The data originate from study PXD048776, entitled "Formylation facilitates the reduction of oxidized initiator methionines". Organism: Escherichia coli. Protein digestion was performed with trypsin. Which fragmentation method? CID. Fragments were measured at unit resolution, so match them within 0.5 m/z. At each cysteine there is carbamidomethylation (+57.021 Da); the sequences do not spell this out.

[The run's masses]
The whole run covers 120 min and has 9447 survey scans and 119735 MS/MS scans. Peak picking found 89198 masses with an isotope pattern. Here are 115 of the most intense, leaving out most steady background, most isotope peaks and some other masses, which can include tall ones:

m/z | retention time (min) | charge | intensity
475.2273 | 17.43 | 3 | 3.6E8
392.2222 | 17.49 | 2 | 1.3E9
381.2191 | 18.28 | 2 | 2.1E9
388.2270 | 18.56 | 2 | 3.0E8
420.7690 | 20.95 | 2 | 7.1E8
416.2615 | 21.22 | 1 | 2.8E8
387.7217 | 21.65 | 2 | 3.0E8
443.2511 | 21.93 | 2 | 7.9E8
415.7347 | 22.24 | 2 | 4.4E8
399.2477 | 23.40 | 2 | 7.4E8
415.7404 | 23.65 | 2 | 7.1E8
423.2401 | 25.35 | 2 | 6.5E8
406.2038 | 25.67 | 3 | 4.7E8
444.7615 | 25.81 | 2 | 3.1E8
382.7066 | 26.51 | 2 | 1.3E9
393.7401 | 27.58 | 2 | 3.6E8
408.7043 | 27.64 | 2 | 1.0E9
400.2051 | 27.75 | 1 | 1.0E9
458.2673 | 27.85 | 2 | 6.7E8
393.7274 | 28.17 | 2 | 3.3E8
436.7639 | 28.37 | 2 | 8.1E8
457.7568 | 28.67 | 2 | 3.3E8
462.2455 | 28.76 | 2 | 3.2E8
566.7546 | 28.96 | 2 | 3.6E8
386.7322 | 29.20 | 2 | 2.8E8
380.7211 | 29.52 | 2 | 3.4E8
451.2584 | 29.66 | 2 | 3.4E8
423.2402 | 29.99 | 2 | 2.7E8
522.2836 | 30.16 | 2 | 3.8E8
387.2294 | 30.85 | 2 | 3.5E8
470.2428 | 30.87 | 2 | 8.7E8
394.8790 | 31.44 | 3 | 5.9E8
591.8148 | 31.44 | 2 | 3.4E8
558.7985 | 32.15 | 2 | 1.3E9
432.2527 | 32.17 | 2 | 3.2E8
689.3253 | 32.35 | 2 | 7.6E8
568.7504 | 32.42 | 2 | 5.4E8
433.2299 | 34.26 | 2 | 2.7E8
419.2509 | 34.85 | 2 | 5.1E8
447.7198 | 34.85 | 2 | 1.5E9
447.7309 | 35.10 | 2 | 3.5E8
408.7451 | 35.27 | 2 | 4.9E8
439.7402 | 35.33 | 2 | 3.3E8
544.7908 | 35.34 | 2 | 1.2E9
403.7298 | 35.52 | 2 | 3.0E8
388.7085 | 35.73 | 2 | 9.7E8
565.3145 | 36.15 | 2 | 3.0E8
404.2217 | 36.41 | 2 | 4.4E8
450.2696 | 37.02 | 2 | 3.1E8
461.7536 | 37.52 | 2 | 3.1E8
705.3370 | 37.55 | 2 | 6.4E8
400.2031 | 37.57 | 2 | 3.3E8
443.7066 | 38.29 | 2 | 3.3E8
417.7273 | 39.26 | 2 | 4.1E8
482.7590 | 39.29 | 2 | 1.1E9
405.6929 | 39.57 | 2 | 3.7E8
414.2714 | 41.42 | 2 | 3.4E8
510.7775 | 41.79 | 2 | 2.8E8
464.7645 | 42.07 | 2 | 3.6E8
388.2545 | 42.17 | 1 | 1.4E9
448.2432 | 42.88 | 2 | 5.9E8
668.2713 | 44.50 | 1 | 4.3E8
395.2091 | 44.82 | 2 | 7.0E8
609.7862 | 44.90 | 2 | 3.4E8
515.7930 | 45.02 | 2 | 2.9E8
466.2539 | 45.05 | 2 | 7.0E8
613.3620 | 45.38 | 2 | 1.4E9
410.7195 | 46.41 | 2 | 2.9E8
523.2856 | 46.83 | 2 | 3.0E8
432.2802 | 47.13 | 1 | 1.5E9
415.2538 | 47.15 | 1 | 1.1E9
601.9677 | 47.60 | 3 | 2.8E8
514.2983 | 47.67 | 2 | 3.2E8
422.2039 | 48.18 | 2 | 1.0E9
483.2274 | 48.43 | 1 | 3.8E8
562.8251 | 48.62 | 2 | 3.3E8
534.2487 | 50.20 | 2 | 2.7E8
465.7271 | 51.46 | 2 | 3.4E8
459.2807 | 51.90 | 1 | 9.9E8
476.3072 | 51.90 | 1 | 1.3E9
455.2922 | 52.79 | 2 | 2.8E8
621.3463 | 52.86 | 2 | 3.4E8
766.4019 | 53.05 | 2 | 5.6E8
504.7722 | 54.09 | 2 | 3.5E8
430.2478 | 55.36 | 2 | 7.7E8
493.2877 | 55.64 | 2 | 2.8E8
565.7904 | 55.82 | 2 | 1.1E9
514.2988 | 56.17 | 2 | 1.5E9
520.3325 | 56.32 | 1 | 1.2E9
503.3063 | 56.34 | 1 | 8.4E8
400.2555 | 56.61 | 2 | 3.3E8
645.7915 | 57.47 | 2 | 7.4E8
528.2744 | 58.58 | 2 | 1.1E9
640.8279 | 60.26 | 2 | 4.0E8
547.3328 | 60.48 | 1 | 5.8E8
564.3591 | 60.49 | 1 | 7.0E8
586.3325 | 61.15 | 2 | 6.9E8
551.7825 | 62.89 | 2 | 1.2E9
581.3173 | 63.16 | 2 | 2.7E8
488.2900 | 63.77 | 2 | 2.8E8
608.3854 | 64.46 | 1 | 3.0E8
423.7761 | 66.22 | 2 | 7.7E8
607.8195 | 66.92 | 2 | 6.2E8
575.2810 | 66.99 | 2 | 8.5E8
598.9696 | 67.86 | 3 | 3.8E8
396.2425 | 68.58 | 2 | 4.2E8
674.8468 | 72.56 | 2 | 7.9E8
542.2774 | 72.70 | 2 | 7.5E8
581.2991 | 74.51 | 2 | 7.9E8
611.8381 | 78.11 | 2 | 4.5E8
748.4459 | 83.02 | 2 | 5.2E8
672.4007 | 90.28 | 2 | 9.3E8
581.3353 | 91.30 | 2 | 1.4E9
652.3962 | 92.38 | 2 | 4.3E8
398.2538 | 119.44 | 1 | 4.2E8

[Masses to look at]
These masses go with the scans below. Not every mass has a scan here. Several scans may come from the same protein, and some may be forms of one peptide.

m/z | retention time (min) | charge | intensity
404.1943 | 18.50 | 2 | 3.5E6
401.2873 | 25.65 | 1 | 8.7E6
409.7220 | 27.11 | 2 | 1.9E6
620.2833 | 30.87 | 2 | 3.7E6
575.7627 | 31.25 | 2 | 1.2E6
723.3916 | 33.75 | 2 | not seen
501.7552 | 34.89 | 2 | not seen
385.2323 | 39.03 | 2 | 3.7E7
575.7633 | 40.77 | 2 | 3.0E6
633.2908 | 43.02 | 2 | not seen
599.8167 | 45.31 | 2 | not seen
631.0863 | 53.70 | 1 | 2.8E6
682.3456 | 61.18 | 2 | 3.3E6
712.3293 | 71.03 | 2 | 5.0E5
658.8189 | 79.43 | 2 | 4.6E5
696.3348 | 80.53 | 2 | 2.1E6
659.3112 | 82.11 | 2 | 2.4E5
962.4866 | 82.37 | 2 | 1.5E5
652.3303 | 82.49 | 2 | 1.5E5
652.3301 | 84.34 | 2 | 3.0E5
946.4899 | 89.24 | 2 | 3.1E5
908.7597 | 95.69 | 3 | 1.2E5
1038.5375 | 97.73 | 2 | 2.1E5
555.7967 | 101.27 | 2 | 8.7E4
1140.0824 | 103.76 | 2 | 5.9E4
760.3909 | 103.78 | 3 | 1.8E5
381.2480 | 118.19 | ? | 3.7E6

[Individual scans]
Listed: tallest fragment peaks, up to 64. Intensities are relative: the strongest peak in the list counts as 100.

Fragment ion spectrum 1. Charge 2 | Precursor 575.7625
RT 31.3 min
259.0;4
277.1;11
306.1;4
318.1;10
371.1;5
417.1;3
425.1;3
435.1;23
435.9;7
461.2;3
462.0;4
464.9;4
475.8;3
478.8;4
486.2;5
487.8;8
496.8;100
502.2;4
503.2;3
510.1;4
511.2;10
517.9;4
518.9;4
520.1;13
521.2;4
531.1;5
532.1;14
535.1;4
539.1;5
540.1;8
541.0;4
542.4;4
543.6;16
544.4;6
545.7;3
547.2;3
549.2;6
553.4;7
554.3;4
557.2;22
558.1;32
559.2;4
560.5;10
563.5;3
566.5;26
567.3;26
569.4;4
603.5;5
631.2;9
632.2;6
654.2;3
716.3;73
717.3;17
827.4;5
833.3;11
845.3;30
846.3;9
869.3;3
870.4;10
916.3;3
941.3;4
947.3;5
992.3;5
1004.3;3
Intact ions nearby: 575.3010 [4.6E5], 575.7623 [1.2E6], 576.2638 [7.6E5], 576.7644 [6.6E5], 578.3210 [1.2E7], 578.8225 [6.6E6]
Ions assigned: 318.1: y3 +NGK; 520.1: y4 +W(+15.99); 716.3: y6 +PV; 845.3: y7 +E; 992.3: y8 +M(+15.99); 496.8: y8²⁺; 306.1: b3 +SAM(+15.99); 435.1: b4 +E; 532.1: b5 +P; 631.2: b6 +V; 833.3: b7 +W(+15.99); 947.3: b8 +N; 1004.3: b9 +G; 502.2: y4-H2O; 827.4: y7-H2O; 417.1: b4-H2O; 566.5: prec-H2O²⁺; 435.9: b4+i; 521.2: y4+i; 717.3: y6+i; 846.3: y7+i
Leading candidate: SAM(+15.99)EPVW(+15.99)NGK - 0.90
Protein: Dihydrolipoyllysine-residue acetyltransferase component of pyruvate dehydrogenase complex (aceF, P06959)

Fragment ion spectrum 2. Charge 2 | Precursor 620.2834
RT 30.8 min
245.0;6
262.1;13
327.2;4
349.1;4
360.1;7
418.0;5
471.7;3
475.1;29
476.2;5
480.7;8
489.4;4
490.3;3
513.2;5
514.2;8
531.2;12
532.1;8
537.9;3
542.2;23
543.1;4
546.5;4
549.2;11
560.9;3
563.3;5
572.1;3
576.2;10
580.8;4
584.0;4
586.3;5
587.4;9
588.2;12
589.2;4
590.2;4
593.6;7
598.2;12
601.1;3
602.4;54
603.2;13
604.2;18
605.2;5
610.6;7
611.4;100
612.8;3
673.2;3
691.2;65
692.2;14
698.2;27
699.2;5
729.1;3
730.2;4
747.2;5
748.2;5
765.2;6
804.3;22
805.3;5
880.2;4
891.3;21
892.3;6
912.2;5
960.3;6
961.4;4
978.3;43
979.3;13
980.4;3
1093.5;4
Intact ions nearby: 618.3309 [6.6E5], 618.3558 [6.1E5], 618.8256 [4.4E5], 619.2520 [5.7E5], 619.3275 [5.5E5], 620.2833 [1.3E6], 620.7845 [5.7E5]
Ions assigned: 360.1: y3 +GQR; 475.1: y4 +D; 604.2: y5 +E; 691.2: y6 +S; 804.3: y7 +L; 891.3: y8 +S; 978.3: y9 +S; 262.1: b2 +FN; 349.1: b3 +S; 549.2: b5 +SL; 765.2: b7 +SE; 880.2: b8 +D; 673.2: y6-H2O; 960.3: y9-H2O; 245.0: b2-NH3; 418.0: b4-H2O; 531.2: b5-H2O; 747.2: b7-H2O; 611.4: prec-H2O²⁺; 476.2: y4+i; 605.2: y5+i; 692.2: y6+i; 805.3: y7+i; 892.3: y8+i; 979.3: y9+i
Leading candidate: FNSSLSEDGQR - 0.99
Protein: Dihydrolipoyllysine-residue acetyltransferase component of pyruvate dehydrogenase complex (aceF, P06959)

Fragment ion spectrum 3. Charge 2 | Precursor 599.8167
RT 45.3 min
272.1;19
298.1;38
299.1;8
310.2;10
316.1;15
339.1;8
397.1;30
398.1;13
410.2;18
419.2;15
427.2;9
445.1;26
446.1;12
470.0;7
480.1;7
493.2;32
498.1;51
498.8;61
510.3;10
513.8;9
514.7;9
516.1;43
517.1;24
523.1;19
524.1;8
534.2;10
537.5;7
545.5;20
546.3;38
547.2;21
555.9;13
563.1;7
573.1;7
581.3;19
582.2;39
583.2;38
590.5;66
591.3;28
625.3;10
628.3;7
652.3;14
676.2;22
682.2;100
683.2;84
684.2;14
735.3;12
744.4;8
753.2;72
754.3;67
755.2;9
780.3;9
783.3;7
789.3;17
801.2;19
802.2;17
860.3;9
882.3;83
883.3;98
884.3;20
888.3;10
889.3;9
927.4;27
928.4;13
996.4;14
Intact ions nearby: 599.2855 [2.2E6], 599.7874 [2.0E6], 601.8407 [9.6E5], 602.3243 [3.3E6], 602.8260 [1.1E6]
Ions assigned: 272.1: y2 +PR; 419.2: y3 +M(+15.99); 676.2: y5 +EQ; 789.3: y6 +L; 860.3: y7 +A; 339.1: b4; 410.2: b5 +A; 523.1: b6 +L; 652.3: b7 +E; 780.3: b8 +Q; 927.4: b9 +M(+15.99); 590.5: prec-H2O²⁺; 524.1: b6+i; 928.4: b9+i
Leading candidate: (+26.02)-AVAAALEQM(+15.99)PR - 0.70
Protein: Dihydrolipoyllysine-residue acetyltransferase component of pyruvate dehydrogenase complex (aceF, P06959), if the peptide is right

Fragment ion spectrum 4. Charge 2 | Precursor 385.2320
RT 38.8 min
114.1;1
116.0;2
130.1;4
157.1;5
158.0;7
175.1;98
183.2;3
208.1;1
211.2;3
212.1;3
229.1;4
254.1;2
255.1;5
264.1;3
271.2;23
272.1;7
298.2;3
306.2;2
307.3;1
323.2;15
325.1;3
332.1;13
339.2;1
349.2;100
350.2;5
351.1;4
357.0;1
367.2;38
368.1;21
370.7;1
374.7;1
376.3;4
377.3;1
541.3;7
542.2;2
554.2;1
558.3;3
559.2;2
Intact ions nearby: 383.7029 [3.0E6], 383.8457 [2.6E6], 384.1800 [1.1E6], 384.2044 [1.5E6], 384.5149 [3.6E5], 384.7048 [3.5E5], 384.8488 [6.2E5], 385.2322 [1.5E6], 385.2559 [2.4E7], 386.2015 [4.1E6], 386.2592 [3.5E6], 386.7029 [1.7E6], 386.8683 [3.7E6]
Ions assigned: none
Leading candidate: no reliable match

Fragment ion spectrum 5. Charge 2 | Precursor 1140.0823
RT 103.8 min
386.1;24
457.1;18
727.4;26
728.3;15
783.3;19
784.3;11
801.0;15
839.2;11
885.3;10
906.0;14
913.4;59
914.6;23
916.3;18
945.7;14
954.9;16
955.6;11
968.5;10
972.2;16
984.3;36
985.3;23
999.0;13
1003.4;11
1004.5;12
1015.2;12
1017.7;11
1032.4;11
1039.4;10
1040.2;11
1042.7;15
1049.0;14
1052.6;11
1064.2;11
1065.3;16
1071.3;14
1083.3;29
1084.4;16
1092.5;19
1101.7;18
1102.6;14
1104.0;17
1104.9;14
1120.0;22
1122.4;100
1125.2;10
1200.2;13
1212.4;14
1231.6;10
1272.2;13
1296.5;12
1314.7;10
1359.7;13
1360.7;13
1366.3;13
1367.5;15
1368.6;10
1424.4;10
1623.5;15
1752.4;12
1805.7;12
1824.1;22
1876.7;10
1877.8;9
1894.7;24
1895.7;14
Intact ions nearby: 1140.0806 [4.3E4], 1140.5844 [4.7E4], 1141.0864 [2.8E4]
Ions assigned: 386.1: y4; 457.1: y5 +A; 727.4: y9; 913.4: y11 +GE; 984.3: y12 +A; 1083.3: y13 +V; 1212.4: y14 +E; 1359.7: y15 +F; 1623.5: b16; 1039.4: a10; 728.3: y9+i; 914.6: y11+i; 985.3: y12+i; 1084.4: y13+i; 1360.7: y15+i
Leading candidate: VSTGSLIM(+31.99)VFEVAGEAGAAAPAAK - 0.40
Protein: Dihydrolipoyllysine-residue acetyltransferase component of pyruvate dehydrogenase complex (aceF, P06959), if the peptide is right

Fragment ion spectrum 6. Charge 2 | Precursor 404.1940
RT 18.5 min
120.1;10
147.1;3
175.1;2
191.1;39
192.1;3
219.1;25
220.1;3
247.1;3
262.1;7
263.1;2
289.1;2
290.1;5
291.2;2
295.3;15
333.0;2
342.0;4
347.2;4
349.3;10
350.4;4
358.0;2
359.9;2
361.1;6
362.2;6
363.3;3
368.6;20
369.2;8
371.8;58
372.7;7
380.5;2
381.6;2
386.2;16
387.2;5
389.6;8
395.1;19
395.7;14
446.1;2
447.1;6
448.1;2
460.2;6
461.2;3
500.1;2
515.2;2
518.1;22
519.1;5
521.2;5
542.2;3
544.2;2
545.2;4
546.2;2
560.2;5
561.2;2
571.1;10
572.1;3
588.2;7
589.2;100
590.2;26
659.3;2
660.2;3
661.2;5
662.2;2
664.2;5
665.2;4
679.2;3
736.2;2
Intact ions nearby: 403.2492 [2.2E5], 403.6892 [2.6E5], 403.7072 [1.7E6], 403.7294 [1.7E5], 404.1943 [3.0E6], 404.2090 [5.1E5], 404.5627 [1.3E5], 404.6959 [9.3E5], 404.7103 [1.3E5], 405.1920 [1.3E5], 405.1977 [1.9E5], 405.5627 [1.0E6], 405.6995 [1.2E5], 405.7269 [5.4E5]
Ions assigned: 147.1: y1 +K; 447.1: y3 +M(+31.99)H; 518.1: y4 +A; 589.2: y5 +A; 295.3: y5²⁺; 368.6: y6²⁺ +F; 219.1: b2 +AF; 290.1: b3 +A; 361.1: b4 +A; 661.2: b6 +M(+31.99)H; 191.1: a2; 262.1: a3; 395.1: prec-H2O²⁺; 120.1: Imm-F; 448.1: y3+i; 519.1: y4+i; 590.2: y5+i; 662.2: b6+i
Leading candidate: AFAAM(+31.99)HK - 0.90
Protein: Aspartate aminotransferase (aspC, P00509)

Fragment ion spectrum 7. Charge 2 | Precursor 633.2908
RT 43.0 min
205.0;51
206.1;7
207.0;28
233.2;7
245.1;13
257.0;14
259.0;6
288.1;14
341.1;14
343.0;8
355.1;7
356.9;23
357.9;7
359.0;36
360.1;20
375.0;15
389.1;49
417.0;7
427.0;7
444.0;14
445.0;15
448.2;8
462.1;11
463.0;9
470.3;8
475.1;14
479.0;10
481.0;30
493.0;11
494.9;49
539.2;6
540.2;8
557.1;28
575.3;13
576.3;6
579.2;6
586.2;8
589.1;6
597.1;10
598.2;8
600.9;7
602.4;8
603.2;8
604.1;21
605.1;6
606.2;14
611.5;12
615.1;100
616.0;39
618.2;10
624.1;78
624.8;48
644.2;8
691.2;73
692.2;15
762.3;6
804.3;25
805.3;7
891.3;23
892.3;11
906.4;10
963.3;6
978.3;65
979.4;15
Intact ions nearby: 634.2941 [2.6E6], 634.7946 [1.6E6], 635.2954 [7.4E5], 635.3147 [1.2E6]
Against scan 2, the neutral mass is about 26.01 Da heavier. The peaks in common include that scan's y3, y4, y5, y6, y7, y8 and y9. Moved by the same mass: that scan's b2 to 288.1, b3 to 375.0, b5 to 575.3, b8 to 906.4.
Ions assigned: 360.1: y3 +GQR; 475.1: y4 +D; 604.1: y5 +E; 691.2: y6 +S; 804.3: y7 +L; 891.3: y8 +S; 978.3: y9 +S; 288.1: b2 +(+26.02)-FN; 375.0: b3 +S; 462.1: b4 +S; 575.3: b5 +L; 906.4: b8 +SED; 963.3: b9 +G; 343.0: y3-NH3; 586.2: y5-H2O; 444.0: b4-H2O; 445.0: b4-NH3; 557.1: b5-H2O; 644.2: b6-H2O; 624.1: prec-H2O²⁺; 576.3: b5+i; 605.1: y5+i; 692.2: y6+i; 805.3: y7+i; 892.3: y8+i; 979.4: y9+i
Leading candidate: (+26.02)-FNSSLSEDGQR - 0.85
Protein: Dihydrolipoyllysine-residue acetyltransferase component of pyruvate dehydrogenase complex (aceF, P06959)

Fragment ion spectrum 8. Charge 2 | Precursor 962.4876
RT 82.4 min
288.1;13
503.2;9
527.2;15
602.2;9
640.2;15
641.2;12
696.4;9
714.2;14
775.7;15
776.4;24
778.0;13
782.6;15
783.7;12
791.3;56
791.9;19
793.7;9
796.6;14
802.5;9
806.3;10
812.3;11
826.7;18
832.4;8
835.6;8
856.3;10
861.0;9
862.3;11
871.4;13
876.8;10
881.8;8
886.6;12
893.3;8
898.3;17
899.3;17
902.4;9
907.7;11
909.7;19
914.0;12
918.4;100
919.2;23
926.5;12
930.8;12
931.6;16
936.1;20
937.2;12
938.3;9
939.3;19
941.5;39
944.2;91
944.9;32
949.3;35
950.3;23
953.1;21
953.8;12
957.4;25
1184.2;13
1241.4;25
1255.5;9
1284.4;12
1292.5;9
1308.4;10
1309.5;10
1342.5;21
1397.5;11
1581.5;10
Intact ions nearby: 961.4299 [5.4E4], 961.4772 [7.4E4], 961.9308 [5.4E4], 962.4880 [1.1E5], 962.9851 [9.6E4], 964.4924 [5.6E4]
Ions assigned: 527.2: y4; 640.2: y5 +L; 957.4: y8 +P(+15.99)GM(+15.99); 1184.2: y11 +GGI; 1241.4: y12 +G; 1342.5: y13 +T; 1581.5: y16 +PAA; 791.3: y16²⁺; 826.7: y17²⁺ +A; 862.3: y18²⁺ +A; 1284.4: b15; 1397.5: b16 +L; 949.3: b12-H2O; 939.3: y8-H2O or a12; 950.3: b12-H2O+i
Leading candidate: AEAAPAATGGGIP(+15.99)GM(+15.99)LPWPK - 0.70
Protein: Dihydrolipoyllysine-residue acetyltransferase component of pyruvate dehydrogenase complex (aceF, P06959), if the peptide is right

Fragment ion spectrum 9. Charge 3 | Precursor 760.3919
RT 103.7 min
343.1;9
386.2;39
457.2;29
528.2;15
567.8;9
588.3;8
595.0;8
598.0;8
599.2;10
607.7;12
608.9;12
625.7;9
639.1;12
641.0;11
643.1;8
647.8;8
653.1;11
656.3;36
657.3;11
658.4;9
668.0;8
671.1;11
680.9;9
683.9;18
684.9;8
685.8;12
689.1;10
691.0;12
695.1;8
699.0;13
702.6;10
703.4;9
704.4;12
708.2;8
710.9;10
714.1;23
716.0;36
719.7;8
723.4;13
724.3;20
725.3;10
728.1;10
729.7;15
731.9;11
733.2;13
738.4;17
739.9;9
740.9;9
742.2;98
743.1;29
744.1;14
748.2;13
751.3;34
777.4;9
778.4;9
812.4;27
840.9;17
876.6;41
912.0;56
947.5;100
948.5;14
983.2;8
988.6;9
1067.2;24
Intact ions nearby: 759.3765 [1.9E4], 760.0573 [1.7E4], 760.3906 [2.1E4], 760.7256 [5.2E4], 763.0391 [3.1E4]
Ions assigned: 386.2: y4; 457.2: y5 +A; 528.2: y6 +A; 599.2: y7 +A; 656.3: y8 +G; 683.9: b13²⁺; 812.4: b16²⁺ +GEA; 840.9: b17²⁺ +G; 876.6: b18²⁺ +A; 912.0: b19²⁺ +A; 947.5: b20²⁺ +A; 1067.2: b23²⁺ +PAA; 657.3: y8+i
Leading candidate: VSTGSLIM(+31.99)VFEVAGEAGAAAPAAK - 0.40
Protein: Dihydrolipoyllysine-residue acetyltransferase component of pyruvate dehydrogenase complex (aceF, P06959), if the peptide is right

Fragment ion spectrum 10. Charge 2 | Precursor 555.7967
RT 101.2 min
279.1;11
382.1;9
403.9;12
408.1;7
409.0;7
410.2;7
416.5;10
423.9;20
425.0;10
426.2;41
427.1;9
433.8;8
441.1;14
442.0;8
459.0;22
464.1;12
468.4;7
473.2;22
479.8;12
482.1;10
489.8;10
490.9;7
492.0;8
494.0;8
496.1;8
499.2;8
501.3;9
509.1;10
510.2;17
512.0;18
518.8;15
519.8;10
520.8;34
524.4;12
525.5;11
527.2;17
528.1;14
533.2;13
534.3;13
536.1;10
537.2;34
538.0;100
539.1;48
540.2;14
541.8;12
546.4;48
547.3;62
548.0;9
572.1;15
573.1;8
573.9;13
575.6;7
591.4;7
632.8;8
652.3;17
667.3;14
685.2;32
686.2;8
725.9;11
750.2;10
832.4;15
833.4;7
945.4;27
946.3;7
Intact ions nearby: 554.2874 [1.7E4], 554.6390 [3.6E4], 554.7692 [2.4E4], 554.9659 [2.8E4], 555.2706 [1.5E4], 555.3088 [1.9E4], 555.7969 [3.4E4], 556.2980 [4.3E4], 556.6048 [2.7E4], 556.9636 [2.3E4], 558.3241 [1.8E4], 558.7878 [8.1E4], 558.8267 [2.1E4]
Ions assigned: 279.1: y2 +IF; 426.2: y3 +M(+15.99); 652.3: y5 +LI; 459.0: b5; 572.1: b6 +L; 685.2: b7 +I; 832.4: b8 +M(+15.99); 945.4: b9 +I; 408.1: y3-H2O; 441.1: b5-H2O; 667.3: b7-H2O; 546.4: prec-H2O²⁺; 427.1: y3+i; 573.1: b6+i; 686.2: b7+i; 833.4: b8+i; 946.3: b9+i
Leading candidate: TQTGALIM(+15.99)IF - 0.99
Protein: Dihydrolipoyllysine-residue acetyltransferase component of pyruvate dehydrogenase complex (aceF, P06959)

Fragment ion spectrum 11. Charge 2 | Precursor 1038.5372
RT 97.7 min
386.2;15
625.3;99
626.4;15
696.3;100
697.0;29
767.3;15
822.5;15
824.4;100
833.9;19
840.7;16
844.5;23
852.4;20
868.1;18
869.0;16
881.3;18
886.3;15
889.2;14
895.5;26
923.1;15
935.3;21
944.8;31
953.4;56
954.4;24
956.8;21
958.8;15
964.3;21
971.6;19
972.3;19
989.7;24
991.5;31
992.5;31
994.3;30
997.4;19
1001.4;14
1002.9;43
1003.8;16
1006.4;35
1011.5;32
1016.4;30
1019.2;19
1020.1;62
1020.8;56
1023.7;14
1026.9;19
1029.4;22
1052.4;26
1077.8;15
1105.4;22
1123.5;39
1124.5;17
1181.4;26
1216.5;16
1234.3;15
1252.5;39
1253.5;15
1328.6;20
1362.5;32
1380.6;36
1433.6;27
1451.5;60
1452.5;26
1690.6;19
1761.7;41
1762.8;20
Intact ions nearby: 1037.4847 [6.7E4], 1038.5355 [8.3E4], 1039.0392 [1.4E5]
Ions assigned: 386.2: y4; 625.3: y7 +PAA; 696.3: y8 +A; 767.3: y9 +A; 824.4: y10 +G; 953.4: y11 +E; 1052.4: y12 +V; 1181.4: y13 +E; 1328.6: y14 +F; 895.5: b8; 1123.5: b10 +EV; 1252.5: b11 +E; 1380.6: b13 +GA; 1451.5: b14 +A; 1690.6: b17 +PAA; 1761.7: b18 +A; 935.3: y11-H2O; 1006.4: b9-H2O; 1105.4: b10-H2O; 1362.5: b13-H2O; 1433.6: b14-H2O; 1029.4: prec-H2O²⁺; 626.4: y7+i; 954.4: y11+i; 1124.5: b10+i; 1253.5: b11+i; 1452.5: b14+i; 1762.8: b18+i
Leading candidate: TGSLIM(+31.99)IFEVEGAAPAAAPAK - 0.85
Protein: Dihydrolipoyllysine-residue acetyltransferase component of pyruvate dehydrogenase complex (aceF, P06959)

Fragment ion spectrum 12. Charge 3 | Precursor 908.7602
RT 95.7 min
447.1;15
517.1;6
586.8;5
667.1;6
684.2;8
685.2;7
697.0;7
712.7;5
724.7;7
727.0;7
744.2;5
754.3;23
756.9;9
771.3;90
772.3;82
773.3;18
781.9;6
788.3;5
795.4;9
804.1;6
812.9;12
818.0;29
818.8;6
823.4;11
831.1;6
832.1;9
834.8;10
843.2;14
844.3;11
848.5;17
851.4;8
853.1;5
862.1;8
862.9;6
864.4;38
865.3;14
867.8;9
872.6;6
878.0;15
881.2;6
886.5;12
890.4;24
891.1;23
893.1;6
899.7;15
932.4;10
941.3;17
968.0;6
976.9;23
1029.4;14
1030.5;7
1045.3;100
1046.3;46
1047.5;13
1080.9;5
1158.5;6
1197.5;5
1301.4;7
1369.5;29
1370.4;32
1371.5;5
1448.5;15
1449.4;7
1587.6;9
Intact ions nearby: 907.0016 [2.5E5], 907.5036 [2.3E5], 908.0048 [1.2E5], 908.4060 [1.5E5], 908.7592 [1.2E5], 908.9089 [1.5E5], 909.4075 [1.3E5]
Ions assigned: 843.2: y8; 1029.4: y10 +DA; 1197.5: y24²⁺; 812.9: b16²⁺; 941.3: b19²⁺ +ADA; 976.9: b20²⁺ +A; 754.3: y7-H2O; 932.4: b19-H2O²⁺; 968.0: b20-H2O²⁺; 848.5: b17²⁺ or b8; 1030.5: y10+i
Leading candidate: TQTGALIM(+31.99)IFDSADGAADAAPAQAEEK - 0.35
Protein: Dihydrolipoyllysine-residue acetyltransferase component of pyruvate dehydrogenase complex (aceF, P06959), if the peptide is right

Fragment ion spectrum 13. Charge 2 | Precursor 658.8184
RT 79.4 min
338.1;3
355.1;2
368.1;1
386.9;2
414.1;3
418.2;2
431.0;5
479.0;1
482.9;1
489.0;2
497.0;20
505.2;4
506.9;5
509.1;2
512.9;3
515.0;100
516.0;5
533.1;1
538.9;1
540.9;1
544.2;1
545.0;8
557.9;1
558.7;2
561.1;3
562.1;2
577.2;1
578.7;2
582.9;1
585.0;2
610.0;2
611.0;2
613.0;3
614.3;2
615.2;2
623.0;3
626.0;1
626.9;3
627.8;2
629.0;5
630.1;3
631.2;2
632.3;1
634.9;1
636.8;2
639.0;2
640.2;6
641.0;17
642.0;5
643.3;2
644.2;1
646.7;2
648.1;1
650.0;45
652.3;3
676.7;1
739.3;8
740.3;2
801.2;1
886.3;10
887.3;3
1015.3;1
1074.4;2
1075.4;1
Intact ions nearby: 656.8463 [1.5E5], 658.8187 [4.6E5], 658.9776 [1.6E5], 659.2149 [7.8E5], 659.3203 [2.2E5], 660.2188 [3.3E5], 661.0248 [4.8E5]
Ions assigned: 505.2: y5; 652.3: y6 +F; 739.3: y7 +S; 886.3: y8 +F; 509.1: y9²⁺ +M; 1074.4: y10 +G; 431.0: b4; 414.1: b4-NH3; 561.1: b5-NH3; 650.0: prec-H2O²⁺; 740.3: y7+i; 887.3: y8+i; 1075.4: y10+i
Leading candidate: QNGMFSFSGLTK - 0.99
Protein: Aspartate aminotransferase (aspC, P00509)

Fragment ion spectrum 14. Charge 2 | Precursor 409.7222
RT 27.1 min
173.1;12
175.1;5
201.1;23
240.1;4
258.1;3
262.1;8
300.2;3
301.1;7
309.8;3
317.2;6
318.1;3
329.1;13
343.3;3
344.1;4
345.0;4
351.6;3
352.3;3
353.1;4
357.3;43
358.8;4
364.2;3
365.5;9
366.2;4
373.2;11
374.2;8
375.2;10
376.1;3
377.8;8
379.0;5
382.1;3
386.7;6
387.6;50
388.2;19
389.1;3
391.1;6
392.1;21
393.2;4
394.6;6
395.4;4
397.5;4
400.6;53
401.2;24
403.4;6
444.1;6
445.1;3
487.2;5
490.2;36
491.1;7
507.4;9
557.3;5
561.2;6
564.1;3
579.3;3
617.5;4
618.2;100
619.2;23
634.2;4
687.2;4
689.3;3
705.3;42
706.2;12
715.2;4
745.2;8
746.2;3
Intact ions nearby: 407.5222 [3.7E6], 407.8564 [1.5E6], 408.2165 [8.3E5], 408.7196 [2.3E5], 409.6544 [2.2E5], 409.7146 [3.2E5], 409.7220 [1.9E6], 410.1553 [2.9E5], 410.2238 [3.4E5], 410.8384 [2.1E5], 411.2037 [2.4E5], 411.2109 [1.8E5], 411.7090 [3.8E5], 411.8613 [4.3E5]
Ions assigned: 175.1: y1 +R; 262.1: y2 +S; 375.2: y3 +L; 490.2: y4 +N(+0.98); 561.2: y5 +A; 618.2: y6 +G; 705.3: y7 +S; 201.1: b2 +IS; 258.1: b3 +G; 329.1: b4 +A; 444.1: b5 +N(+0.98); 557.3: b6 +L; 240.1: b3-H2O; 173.1: a2; 400.6: prec-H2O²⁺; 376.1: y3+i; 491.1: y4+i; 619.2: y6+i; 706.2: y7+i
Leading candidate: ISGAN(+0.98)LSR - 0.99
Protein: Dihydrolipoyllysine-residue acetyltransferase component of pyruvate dehydrogenase complex (aceF, P06959)

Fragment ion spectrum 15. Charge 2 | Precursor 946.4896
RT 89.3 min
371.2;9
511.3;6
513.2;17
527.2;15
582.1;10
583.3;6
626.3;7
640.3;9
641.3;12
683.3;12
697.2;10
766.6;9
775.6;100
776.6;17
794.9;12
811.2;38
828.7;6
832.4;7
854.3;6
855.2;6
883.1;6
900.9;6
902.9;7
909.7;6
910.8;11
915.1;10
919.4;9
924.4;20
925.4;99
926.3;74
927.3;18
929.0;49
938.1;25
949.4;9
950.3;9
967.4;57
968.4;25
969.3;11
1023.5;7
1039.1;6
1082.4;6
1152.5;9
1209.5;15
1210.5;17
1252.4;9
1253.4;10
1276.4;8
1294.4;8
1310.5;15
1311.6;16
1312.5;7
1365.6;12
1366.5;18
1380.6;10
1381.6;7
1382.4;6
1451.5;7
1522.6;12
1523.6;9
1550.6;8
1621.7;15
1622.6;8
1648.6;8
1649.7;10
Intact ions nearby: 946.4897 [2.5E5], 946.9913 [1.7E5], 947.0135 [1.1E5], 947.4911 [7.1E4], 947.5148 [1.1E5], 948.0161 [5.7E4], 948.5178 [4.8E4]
Ions assigned: 527.2: y4; 640.3: y5 +L; 925.4: y8 +PGM; 1152.5: y11 +GGI; 1209.5: y12 +G; 1310.5: y13 +T; 775.6: y16²⁺ +PAA; 910.8: y19²⁺ +EAA; 511.3: b6; 582.1: b7 +A; 683.3: b8 +T; 854.3: b11 +GGG; 967.4: b12 +I; 1252.4: b15 +PGM; 1365.6: b16 +L; 1648.6: b18 +PW; 949.4: b12-H2O; 811.2: y17²⁺ or y7-NH3; 926.3: y8+i; 968.4: b12+i
Leading candidate: AEAAPAATGGGIPGMLPWPK - 0.99
Protein: Dihydrolipoyllysine-residue acetyltransferase component of pyruvate dehydrogenase complex (aceF, P06959)

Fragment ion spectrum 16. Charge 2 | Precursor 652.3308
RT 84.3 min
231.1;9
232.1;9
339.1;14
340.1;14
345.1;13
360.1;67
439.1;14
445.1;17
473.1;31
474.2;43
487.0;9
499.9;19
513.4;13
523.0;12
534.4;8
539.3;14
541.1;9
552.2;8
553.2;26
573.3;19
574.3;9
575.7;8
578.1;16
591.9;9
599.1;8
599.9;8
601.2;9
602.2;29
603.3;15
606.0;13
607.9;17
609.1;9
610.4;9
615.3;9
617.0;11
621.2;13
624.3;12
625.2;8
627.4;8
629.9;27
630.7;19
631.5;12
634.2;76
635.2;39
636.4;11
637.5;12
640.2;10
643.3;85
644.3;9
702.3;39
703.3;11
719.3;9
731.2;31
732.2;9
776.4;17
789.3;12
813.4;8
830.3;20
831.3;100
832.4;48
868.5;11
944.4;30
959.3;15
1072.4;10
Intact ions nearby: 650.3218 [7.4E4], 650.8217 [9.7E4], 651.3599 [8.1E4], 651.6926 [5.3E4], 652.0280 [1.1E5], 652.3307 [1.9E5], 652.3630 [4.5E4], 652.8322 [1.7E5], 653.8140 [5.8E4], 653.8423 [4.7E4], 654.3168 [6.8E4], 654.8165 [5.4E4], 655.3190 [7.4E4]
Ions assigned: 345.1: y3 +LGR; 474.2: y4 +E; 573.3: y5 +V; 702.3: y6 +E; 831.3: y7 +E; 944.4: y8 +I; 231.1: b2 +(+26.02)-FG; 360.1: b3 +E; 473.1: b4 +I; 602.2: b5 +E; 731.2: b6 +E; 830.3: b7 +V; 959.3: b8 +E; 1072.4: b9 +L; 813.4: y7-H2O; 445.1: a4; 643.3: prec-H2O²⁺; 574.3: y5+i; 603.3: b5+i; 703.3: y6+i; 732.2: b6+i; 832.4: y7+i
Leading candidate: (+26.02)-FGEIEEVELGR - 0.90
Protein: Dihydrolipoyllysine-residue acetyltransferase component of pyruvate dehydrogenase complex (aceF, P06959)

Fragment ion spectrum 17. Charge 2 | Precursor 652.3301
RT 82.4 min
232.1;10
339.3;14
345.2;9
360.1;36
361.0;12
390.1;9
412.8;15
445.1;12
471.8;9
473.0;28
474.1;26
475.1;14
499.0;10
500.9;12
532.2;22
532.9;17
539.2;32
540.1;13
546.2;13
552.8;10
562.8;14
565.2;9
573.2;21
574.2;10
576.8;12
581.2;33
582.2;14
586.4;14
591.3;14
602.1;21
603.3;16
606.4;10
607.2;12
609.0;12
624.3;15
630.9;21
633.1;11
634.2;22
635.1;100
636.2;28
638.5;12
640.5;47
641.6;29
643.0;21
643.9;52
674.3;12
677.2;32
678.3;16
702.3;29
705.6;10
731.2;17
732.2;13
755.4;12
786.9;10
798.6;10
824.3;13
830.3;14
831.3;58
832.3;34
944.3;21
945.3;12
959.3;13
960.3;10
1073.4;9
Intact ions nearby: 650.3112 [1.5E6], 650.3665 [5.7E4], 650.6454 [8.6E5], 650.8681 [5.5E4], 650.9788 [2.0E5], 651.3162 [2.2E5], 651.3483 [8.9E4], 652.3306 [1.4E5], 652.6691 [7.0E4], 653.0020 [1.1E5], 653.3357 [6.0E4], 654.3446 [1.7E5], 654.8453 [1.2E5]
Same precursor as scan 16, but 2 min earlier. The peaks in common include scan 16's b7, b8, y3, y4, y5, y6, y7 and y8.
Ions assigned: 232.1: y2 +GR; 345.2: y3 +L; 474.1: y4 +E; 573.2: y5 +V; 702.3: y6 +E; 831.3: y7 +E; 944.3: y8 +I; 1073.4: y9 +E; 360.1: b3 +(+26.02)-FGE; 473.0: b4 +I; 602.1: b5 +E; 731.2: b6 +E; 830.3: b7 +V; 959.3: b8 +E; 445.1: a4; 361.0: b3+i; 574.2: y5+i; 832.3: y7+i; 945.3: y8+i; 960.3: b8+i
Leading candidate: (+26.02)-FGEIEEVELGR - 0.90
Protein: Dihydrolipoyllysine-residue acetyltransferase component of pyruvate dehydrogenase complex (aceF, P06959)

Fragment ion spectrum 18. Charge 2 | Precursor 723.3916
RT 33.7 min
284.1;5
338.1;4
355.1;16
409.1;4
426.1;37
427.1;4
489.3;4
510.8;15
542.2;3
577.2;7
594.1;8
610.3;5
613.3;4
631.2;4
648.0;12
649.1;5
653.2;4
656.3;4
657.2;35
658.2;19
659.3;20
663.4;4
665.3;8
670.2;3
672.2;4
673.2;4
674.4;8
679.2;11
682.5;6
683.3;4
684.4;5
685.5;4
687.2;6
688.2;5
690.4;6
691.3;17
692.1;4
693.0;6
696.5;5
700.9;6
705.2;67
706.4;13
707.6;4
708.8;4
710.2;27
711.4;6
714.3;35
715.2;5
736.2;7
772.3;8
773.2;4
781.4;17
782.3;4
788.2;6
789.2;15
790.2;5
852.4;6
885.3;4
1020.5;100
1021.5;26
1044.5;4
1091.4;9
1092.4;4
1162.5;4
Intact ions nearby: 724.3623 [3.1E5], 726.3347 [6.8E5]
Ions assigned: 542.2: y6; 613.3: y7 +A; 710.2: y8 +P; 781.4: y9 +A; 852.4: y10 +A; 1020.5: y12 +PA; 510.8: y12²⁺; 1091.4: y13 +A; 1162.5: y14 +A; 284.1: b2 +(+26.02)-QE; 355.1: b3 +A; 426.1: b4 +A; 594.1: b6 +PA; 665.3: b7 +A; 736.2: b8 +A; 338.1: b3-NH3; 409.1: b4-NH3; 577.2: b6-NH3; 714.3: prec-H2O²⁺; 711.4: y8+i; 782.3: y9+i; 1021.5: y12+i; 1092.4: y13+i
Leading candidate: (+26.02)-QEAAPAAAPAPAAGVK - 0.85
Protein: Dihydrolipoyllysine-residue acetyltransferase component of pyruvate dehydrogenase complex (aceF, P06959)

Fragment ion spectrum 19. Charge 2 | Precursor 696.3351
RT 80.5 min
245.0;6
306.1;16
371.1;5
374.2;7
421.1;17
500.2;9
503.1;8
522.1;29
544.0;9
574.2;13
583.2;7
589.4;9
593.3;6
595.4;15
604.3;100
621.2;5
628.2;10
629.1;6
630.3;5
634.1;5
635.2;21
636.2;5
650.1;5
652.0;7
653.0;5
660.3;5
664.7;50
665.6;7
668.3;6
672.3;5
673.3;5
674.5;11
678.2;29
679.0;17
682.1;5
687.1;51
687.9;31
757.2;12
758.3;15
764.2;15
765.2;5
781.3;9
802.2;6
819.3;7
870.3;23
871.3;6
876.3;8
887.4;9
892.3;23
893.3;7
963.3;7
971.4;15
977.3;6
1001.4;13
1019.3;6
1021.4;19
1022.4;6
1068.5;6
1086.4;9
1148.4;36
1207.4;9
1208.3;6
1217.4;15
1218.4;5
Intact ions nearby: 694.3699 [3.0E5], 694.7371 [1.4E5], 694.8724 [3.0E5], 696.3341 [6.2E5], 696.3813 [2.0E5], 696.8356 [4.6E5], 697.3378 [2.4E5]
Ions assigned: 306.1: y2 +MR; 421.1: y3 +D; 522.1: y4 +T; 635.2: y5 +L; 764.2: y6 +E; 892.3: y7 +Q; 1021.4: y8 +E; 1207.4: y9 +W; 604.3: y9²⁺; 371.1: b3 +AIW; 500.2: b4 +E; 628.2: b5 +Q; 757.2: b6 +E; 870.3: b7 +L; 971.4: b8 +T; 1086.4: b9 +D; 1217.4: b10 +M; 1068.5: b9-H2O; 687.1: prec-H2O²⁺; 636.2: y5+i; 765.2: y6+i; 871.3: b7+i; 893.3: y7+i; 1022.4: y8+i; 1208.3: y9+i; 1218.4: b10+i
Leading candidate: AIWEQELTDMR - 0.99
Protein: Aspartate aminotransferase (aspC, P00509)

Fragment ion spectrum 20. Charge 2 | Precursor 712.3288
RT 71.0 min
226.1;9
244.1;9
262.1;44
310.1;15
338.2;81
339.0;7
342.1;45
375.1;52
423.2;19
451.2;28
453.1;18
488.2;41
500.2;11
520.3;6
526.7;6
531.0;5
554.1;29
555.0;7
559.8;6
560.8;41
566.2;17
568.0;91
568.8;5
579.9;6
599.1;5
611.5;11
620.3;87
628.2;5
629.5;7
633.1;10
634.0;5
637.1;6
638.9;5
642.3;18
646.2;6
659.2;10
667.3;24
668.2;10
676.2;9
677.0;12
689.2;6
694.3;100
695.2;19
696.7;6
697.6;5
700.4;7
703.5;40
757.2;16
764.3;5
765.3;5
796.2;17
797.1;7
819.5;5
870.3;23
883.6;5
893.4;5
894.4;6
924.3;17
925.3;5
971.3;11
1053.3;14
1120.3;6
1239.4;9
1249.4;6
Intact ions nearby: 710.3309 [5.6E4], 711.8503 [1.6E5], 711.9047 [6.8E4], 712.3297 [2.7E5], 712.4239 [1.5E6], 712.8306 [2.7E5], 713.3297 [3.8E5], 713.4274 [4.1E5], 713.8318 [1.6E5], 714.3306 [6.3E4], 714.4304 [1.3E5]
Compared with scan 19, this peptide measures about 31.99 Da heavier. The peaks in common include scan 19's b4, b5, b6, b7 and b8. Moved by the same mass: that scan's b10 to 1249.4, y2 to 338.2, y3 to 453.1, y4 to 554.1, y5 to 667.3.
Ions assigned: 338.2: y2 +M(+31.99)R; 453.1: y3 +D; 554.1: y4 +T; 667.3: y5 +L; 796.2: y6 +E; 924.3: y7 +Q; 1053.3: y8 +E; 1239.4: y9 +W; 620.3: y9²⁺; 677.0: y10²⁺ +I; 500.2: b4; 628.2: b5 +Q; 757.2: b6 +E; 870.3: b7 +L; 971.3: b8 +T; 1249.4: b10 +DM(+31.99); 703.5: prec-H2O²⁺; 555.0: y4+i; 668.2: y5+i; 797.1: y6+i; 925.3: y7+i
Leading candidate: AIWEQELTDM(+31.99)R - 0.90
Protein: Aspartate aminotransferase (aspC, P00509)

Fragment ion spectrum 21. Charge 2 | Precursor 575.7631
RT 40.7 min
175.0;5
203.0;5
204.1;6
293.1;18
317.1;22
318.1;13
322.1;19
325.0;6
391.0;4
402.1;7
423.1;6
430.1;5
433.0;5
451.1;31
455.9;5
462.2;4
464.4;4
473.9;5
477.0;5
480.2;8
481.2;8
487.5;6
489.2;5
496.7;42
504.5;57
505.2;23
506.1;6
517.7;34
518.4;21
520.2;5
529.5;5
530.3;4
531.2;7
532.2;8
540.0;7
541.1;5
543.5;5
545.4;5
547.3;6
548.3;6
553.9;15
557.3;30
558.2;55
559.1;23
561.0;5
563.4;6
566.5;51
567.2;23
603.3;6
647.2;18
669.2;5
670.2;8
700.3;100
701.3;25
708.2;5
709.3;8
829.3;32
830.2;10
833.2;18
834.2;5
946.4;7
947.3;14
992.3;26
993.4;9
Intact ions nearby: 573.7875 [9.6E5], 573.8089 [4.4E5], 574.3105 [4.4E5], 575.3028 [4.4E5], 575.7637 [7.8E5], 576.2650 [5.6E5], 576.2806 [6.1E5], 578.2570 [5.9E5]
Same precursor as scan 1, but 9 min later. A modification may sit on another residue here, which would move the fragments between the two sites. The peaks in common include that scan's b7, b8, y3, y8 and y8²⁺.
Ions assigned: 204.1: y2 +GK; 318.1: y3 +N; 603.3: y5 +VW; 700.3: y6 +P; 829.3: y7 +E; 992.3: y8 +M(+31.99); 496.7: y8²⁺; 532.2: y9²⁺ +A; 322.1: b3 +SAM(+31.99); 451.1: b4 +E; 647.2: b6 +PV; 833.2: b7 +W; 947.3: b8 +N; 433.0: b4-H2O; 423.1: a4; 566.5: prec-H2O²⁺; 701.3: y6+i; 830.2: y7+i; 834.2: b7+i; 993.4: y8+i
Leading candidate: SAM(+31.99)EPVWNGK - 0.90
Protein: Dihydrolipoyllysine-residue acetyltransferase component of pyruvate dehydrogenase complex (aceF, P06959)

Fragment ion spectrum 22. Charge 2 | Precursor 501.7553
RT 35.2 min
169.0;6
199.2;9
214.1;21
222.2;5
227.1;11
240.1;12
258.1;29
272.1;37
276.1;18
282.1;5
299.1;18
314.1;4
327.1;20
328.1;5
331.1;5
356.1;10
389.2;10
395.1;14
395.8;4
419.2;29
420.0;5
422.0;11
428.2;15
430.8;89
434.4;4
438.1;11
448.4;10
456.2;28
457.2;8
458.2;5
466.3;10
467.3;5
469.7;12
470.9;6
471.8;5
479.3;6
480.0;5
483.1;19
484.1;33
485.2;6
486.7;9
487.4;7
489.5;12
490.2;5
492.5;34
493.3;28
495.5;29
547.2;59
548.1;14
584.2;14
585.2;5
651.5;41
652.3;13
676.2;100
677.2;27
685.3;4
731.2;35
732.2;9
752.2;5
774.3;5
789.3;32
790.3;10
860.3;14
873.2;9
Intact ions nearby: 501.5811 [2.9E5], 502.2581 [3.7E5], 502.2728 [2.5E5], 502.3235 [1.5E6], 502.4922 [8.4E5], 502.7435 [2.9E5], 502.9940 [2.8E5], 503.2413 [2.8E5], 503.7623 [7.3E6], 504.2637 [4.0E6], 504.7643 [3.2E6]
Ions assigned: 272.1: y2 +PR; 419.2: y3 +M(+15.99); 547.2: y4 +Q; 676.2: y5 +E; 789.3: y6 +L; 395.1: y6²⁺; 860.3: y7 +A; 430.8: y7²⁺; 466.3: y8²⁺ +A; 214.1: b3 +AAA; 327.1: b4 +L; 456.2: b5 +E; 584.2: b6 +Q; 731.2: b7 +M(+15.99); 438.1: b5-H2O; 299.1: a4; 492.5: prec-H2O²⁺; 420.0: y3+i; 457.2: b5+i; 548.1: y4+i; 585.2: b6+i; 677.2: y5+i; 732.2: b7+i; 790.3: y6+i
Leading candidate: AAALEQM(+15.99)PR - 0.99
Protein: Dihydrolipoyllysine-residue acetyltransferase component of pyruvate dehydrogenase complex (aceF, P06959)

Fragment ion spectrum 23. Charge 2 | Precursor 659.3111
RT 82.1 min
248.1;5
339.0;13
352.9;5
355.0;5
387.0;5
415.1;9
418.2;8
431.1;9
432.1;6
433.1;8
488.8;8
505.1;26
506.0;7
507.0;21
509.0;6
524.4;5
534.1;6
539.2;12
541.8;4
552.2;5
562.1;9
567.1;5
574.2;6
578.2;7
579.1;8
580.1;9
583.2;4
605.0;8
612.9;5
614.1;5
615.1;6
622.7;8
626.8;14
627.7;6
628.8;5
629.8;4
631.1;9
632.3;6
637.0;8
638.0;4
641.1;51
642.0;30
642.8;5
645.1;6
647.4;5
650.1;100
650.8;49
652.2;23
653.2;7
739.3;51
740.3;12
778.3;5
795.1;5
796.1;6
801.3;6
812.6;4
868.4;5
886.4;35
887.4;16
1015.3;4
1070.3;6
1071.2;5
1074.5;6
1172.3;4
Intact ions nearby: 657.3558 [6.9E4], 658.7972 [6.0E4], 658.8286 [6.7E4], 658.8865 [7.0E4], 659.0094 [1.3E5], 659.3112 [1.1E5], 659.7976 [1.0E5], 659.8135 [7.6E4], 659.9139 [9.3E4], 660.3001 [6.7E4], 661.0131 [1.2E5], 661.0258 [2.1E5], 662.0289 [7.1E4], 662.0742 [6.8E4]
Relative to scan 13, this peptide measures about 0.99 Da heavier. Recurring here: that scan's y5, y6, y7, y8 and y10.
Ions assigned: 248.1: y2 +TK; 418.2: y4 +GL; 505.1: y5 +S; 652.2: y6 +F; 739.3: y7 +S; 886.4: y8 +F; 1074.5: y10 +GM; 579.1: b5; 1070.3: b10; 868.4: y8-H2O; 1172.3: y11-NH3; 415.1: b4-NH3; 562.1: b5-NH3; 796.1: b7-NH3; 650.1: prec-H2O²⁺; 506.0: y5+i; 653.2: y6+i; 740.3: y7+i; 887.4: y8+i; 1071.2: b10+i
Leading candidate: QN(+0.98)GMFSFSGLTK - 0.98
Protein: Aspartate aminotransferase (aspC, P00509)

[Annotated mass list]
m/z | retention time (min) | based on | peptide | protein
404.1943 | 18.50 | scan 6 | AFAAM(+31.99)HK | aspC
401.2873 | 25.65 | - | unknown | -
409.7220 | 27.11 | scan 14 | ISGAN(+0.98)LSR | aceF
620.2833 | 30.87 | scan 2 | FNSSLSEDGQR | aceF
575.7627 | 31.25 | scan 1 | SAM(+15.99)EPVW(+15.99)NGK | aceF
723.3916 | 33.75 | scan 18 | (+26.02)-QEAAPAAAPAPAAGVK | aceF
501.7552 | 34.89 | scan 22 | AAALEQM(+15.99)PR | aceF
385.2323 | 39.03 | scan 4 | unknown | -
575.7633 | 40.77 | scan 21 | SAM(+31.99)EPVWNGK | aceF
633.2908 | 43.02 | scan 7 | (+26.02)-FNSSLSEDGQR | aceF
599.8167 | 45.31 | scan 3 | (+26.02)-AVAAALEQM(+15.99)PR (uncertain) | aceF, if the peptide is right
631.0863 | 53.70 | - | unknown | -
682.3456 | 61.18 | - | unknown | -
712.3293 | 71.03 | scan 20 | AIWEQELTDM(+31.99)R | aspC
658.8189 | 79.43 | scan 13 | QNGMFSFSGLTK | aspC
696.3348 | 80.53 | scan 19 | AIWEQELTDMR | aspC
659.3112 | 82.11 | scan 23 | QN(+0.98)GMFSFSGLTK | aspC
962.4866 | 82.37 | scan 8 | AEAAPAATGGGIP(+15.99)GM(+15.99)LPWPK (uncertain) | aceF, if the peptide is right
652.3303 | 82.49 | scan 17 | (+26.02)-FGEIEEVELGR | aceF
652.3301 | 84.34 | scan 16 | (+26.02)-FGEIEEVELGR | aceF
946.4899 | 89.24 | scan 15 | AEAAPAATGGGIPGMLPWPK | aceF
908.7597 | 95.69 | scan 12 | TQTGALIM(+31.99)IFDSADGAADAAPAQAEEK (only a guess) | aceF, if the peptide is right
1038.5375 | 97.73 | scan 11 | TGSLIM(+31.99)IFEVEGAAPAAAPAK | aceF
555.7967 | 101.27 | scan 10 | TQTGALIM(+15.99)IF | aceF
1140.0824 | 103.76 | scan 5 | VSTGSLIM(+31.99)VFEVAGEAGAAAPAAK (only a guess) | aceF, if the peptide is right
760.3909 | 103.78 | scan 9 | VSTGSLIM(+31.99)VFEVAGEAGAAAPAAK (only a guess) | aceF, if the peptide is right
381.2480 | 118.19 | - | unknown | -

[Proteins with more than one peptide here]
- Scans 1, 2, 7, 10, 11, 14, 15, 16, 17, 18, 21 and 22: 9 peptides of Dihydrolipoyllysine-residue acetyltransferase component of pyruvate dehydrogenase complex (aceF, P06959). These scans cover residues 65-74, 192-207, 271-291, 372-391, 397-407, 411-418, 468-487 and 578-587 of its 630 residues. Scans 3, 5, 8, 9 and 12 may belong here too.
- Scans 6, 13, 19, 20 and 23: 3 peptides of Aspartate aminotransferase (aspC, P00509). These scans cover residues 230-236, 305-315 and 344-355 of its 396 residues.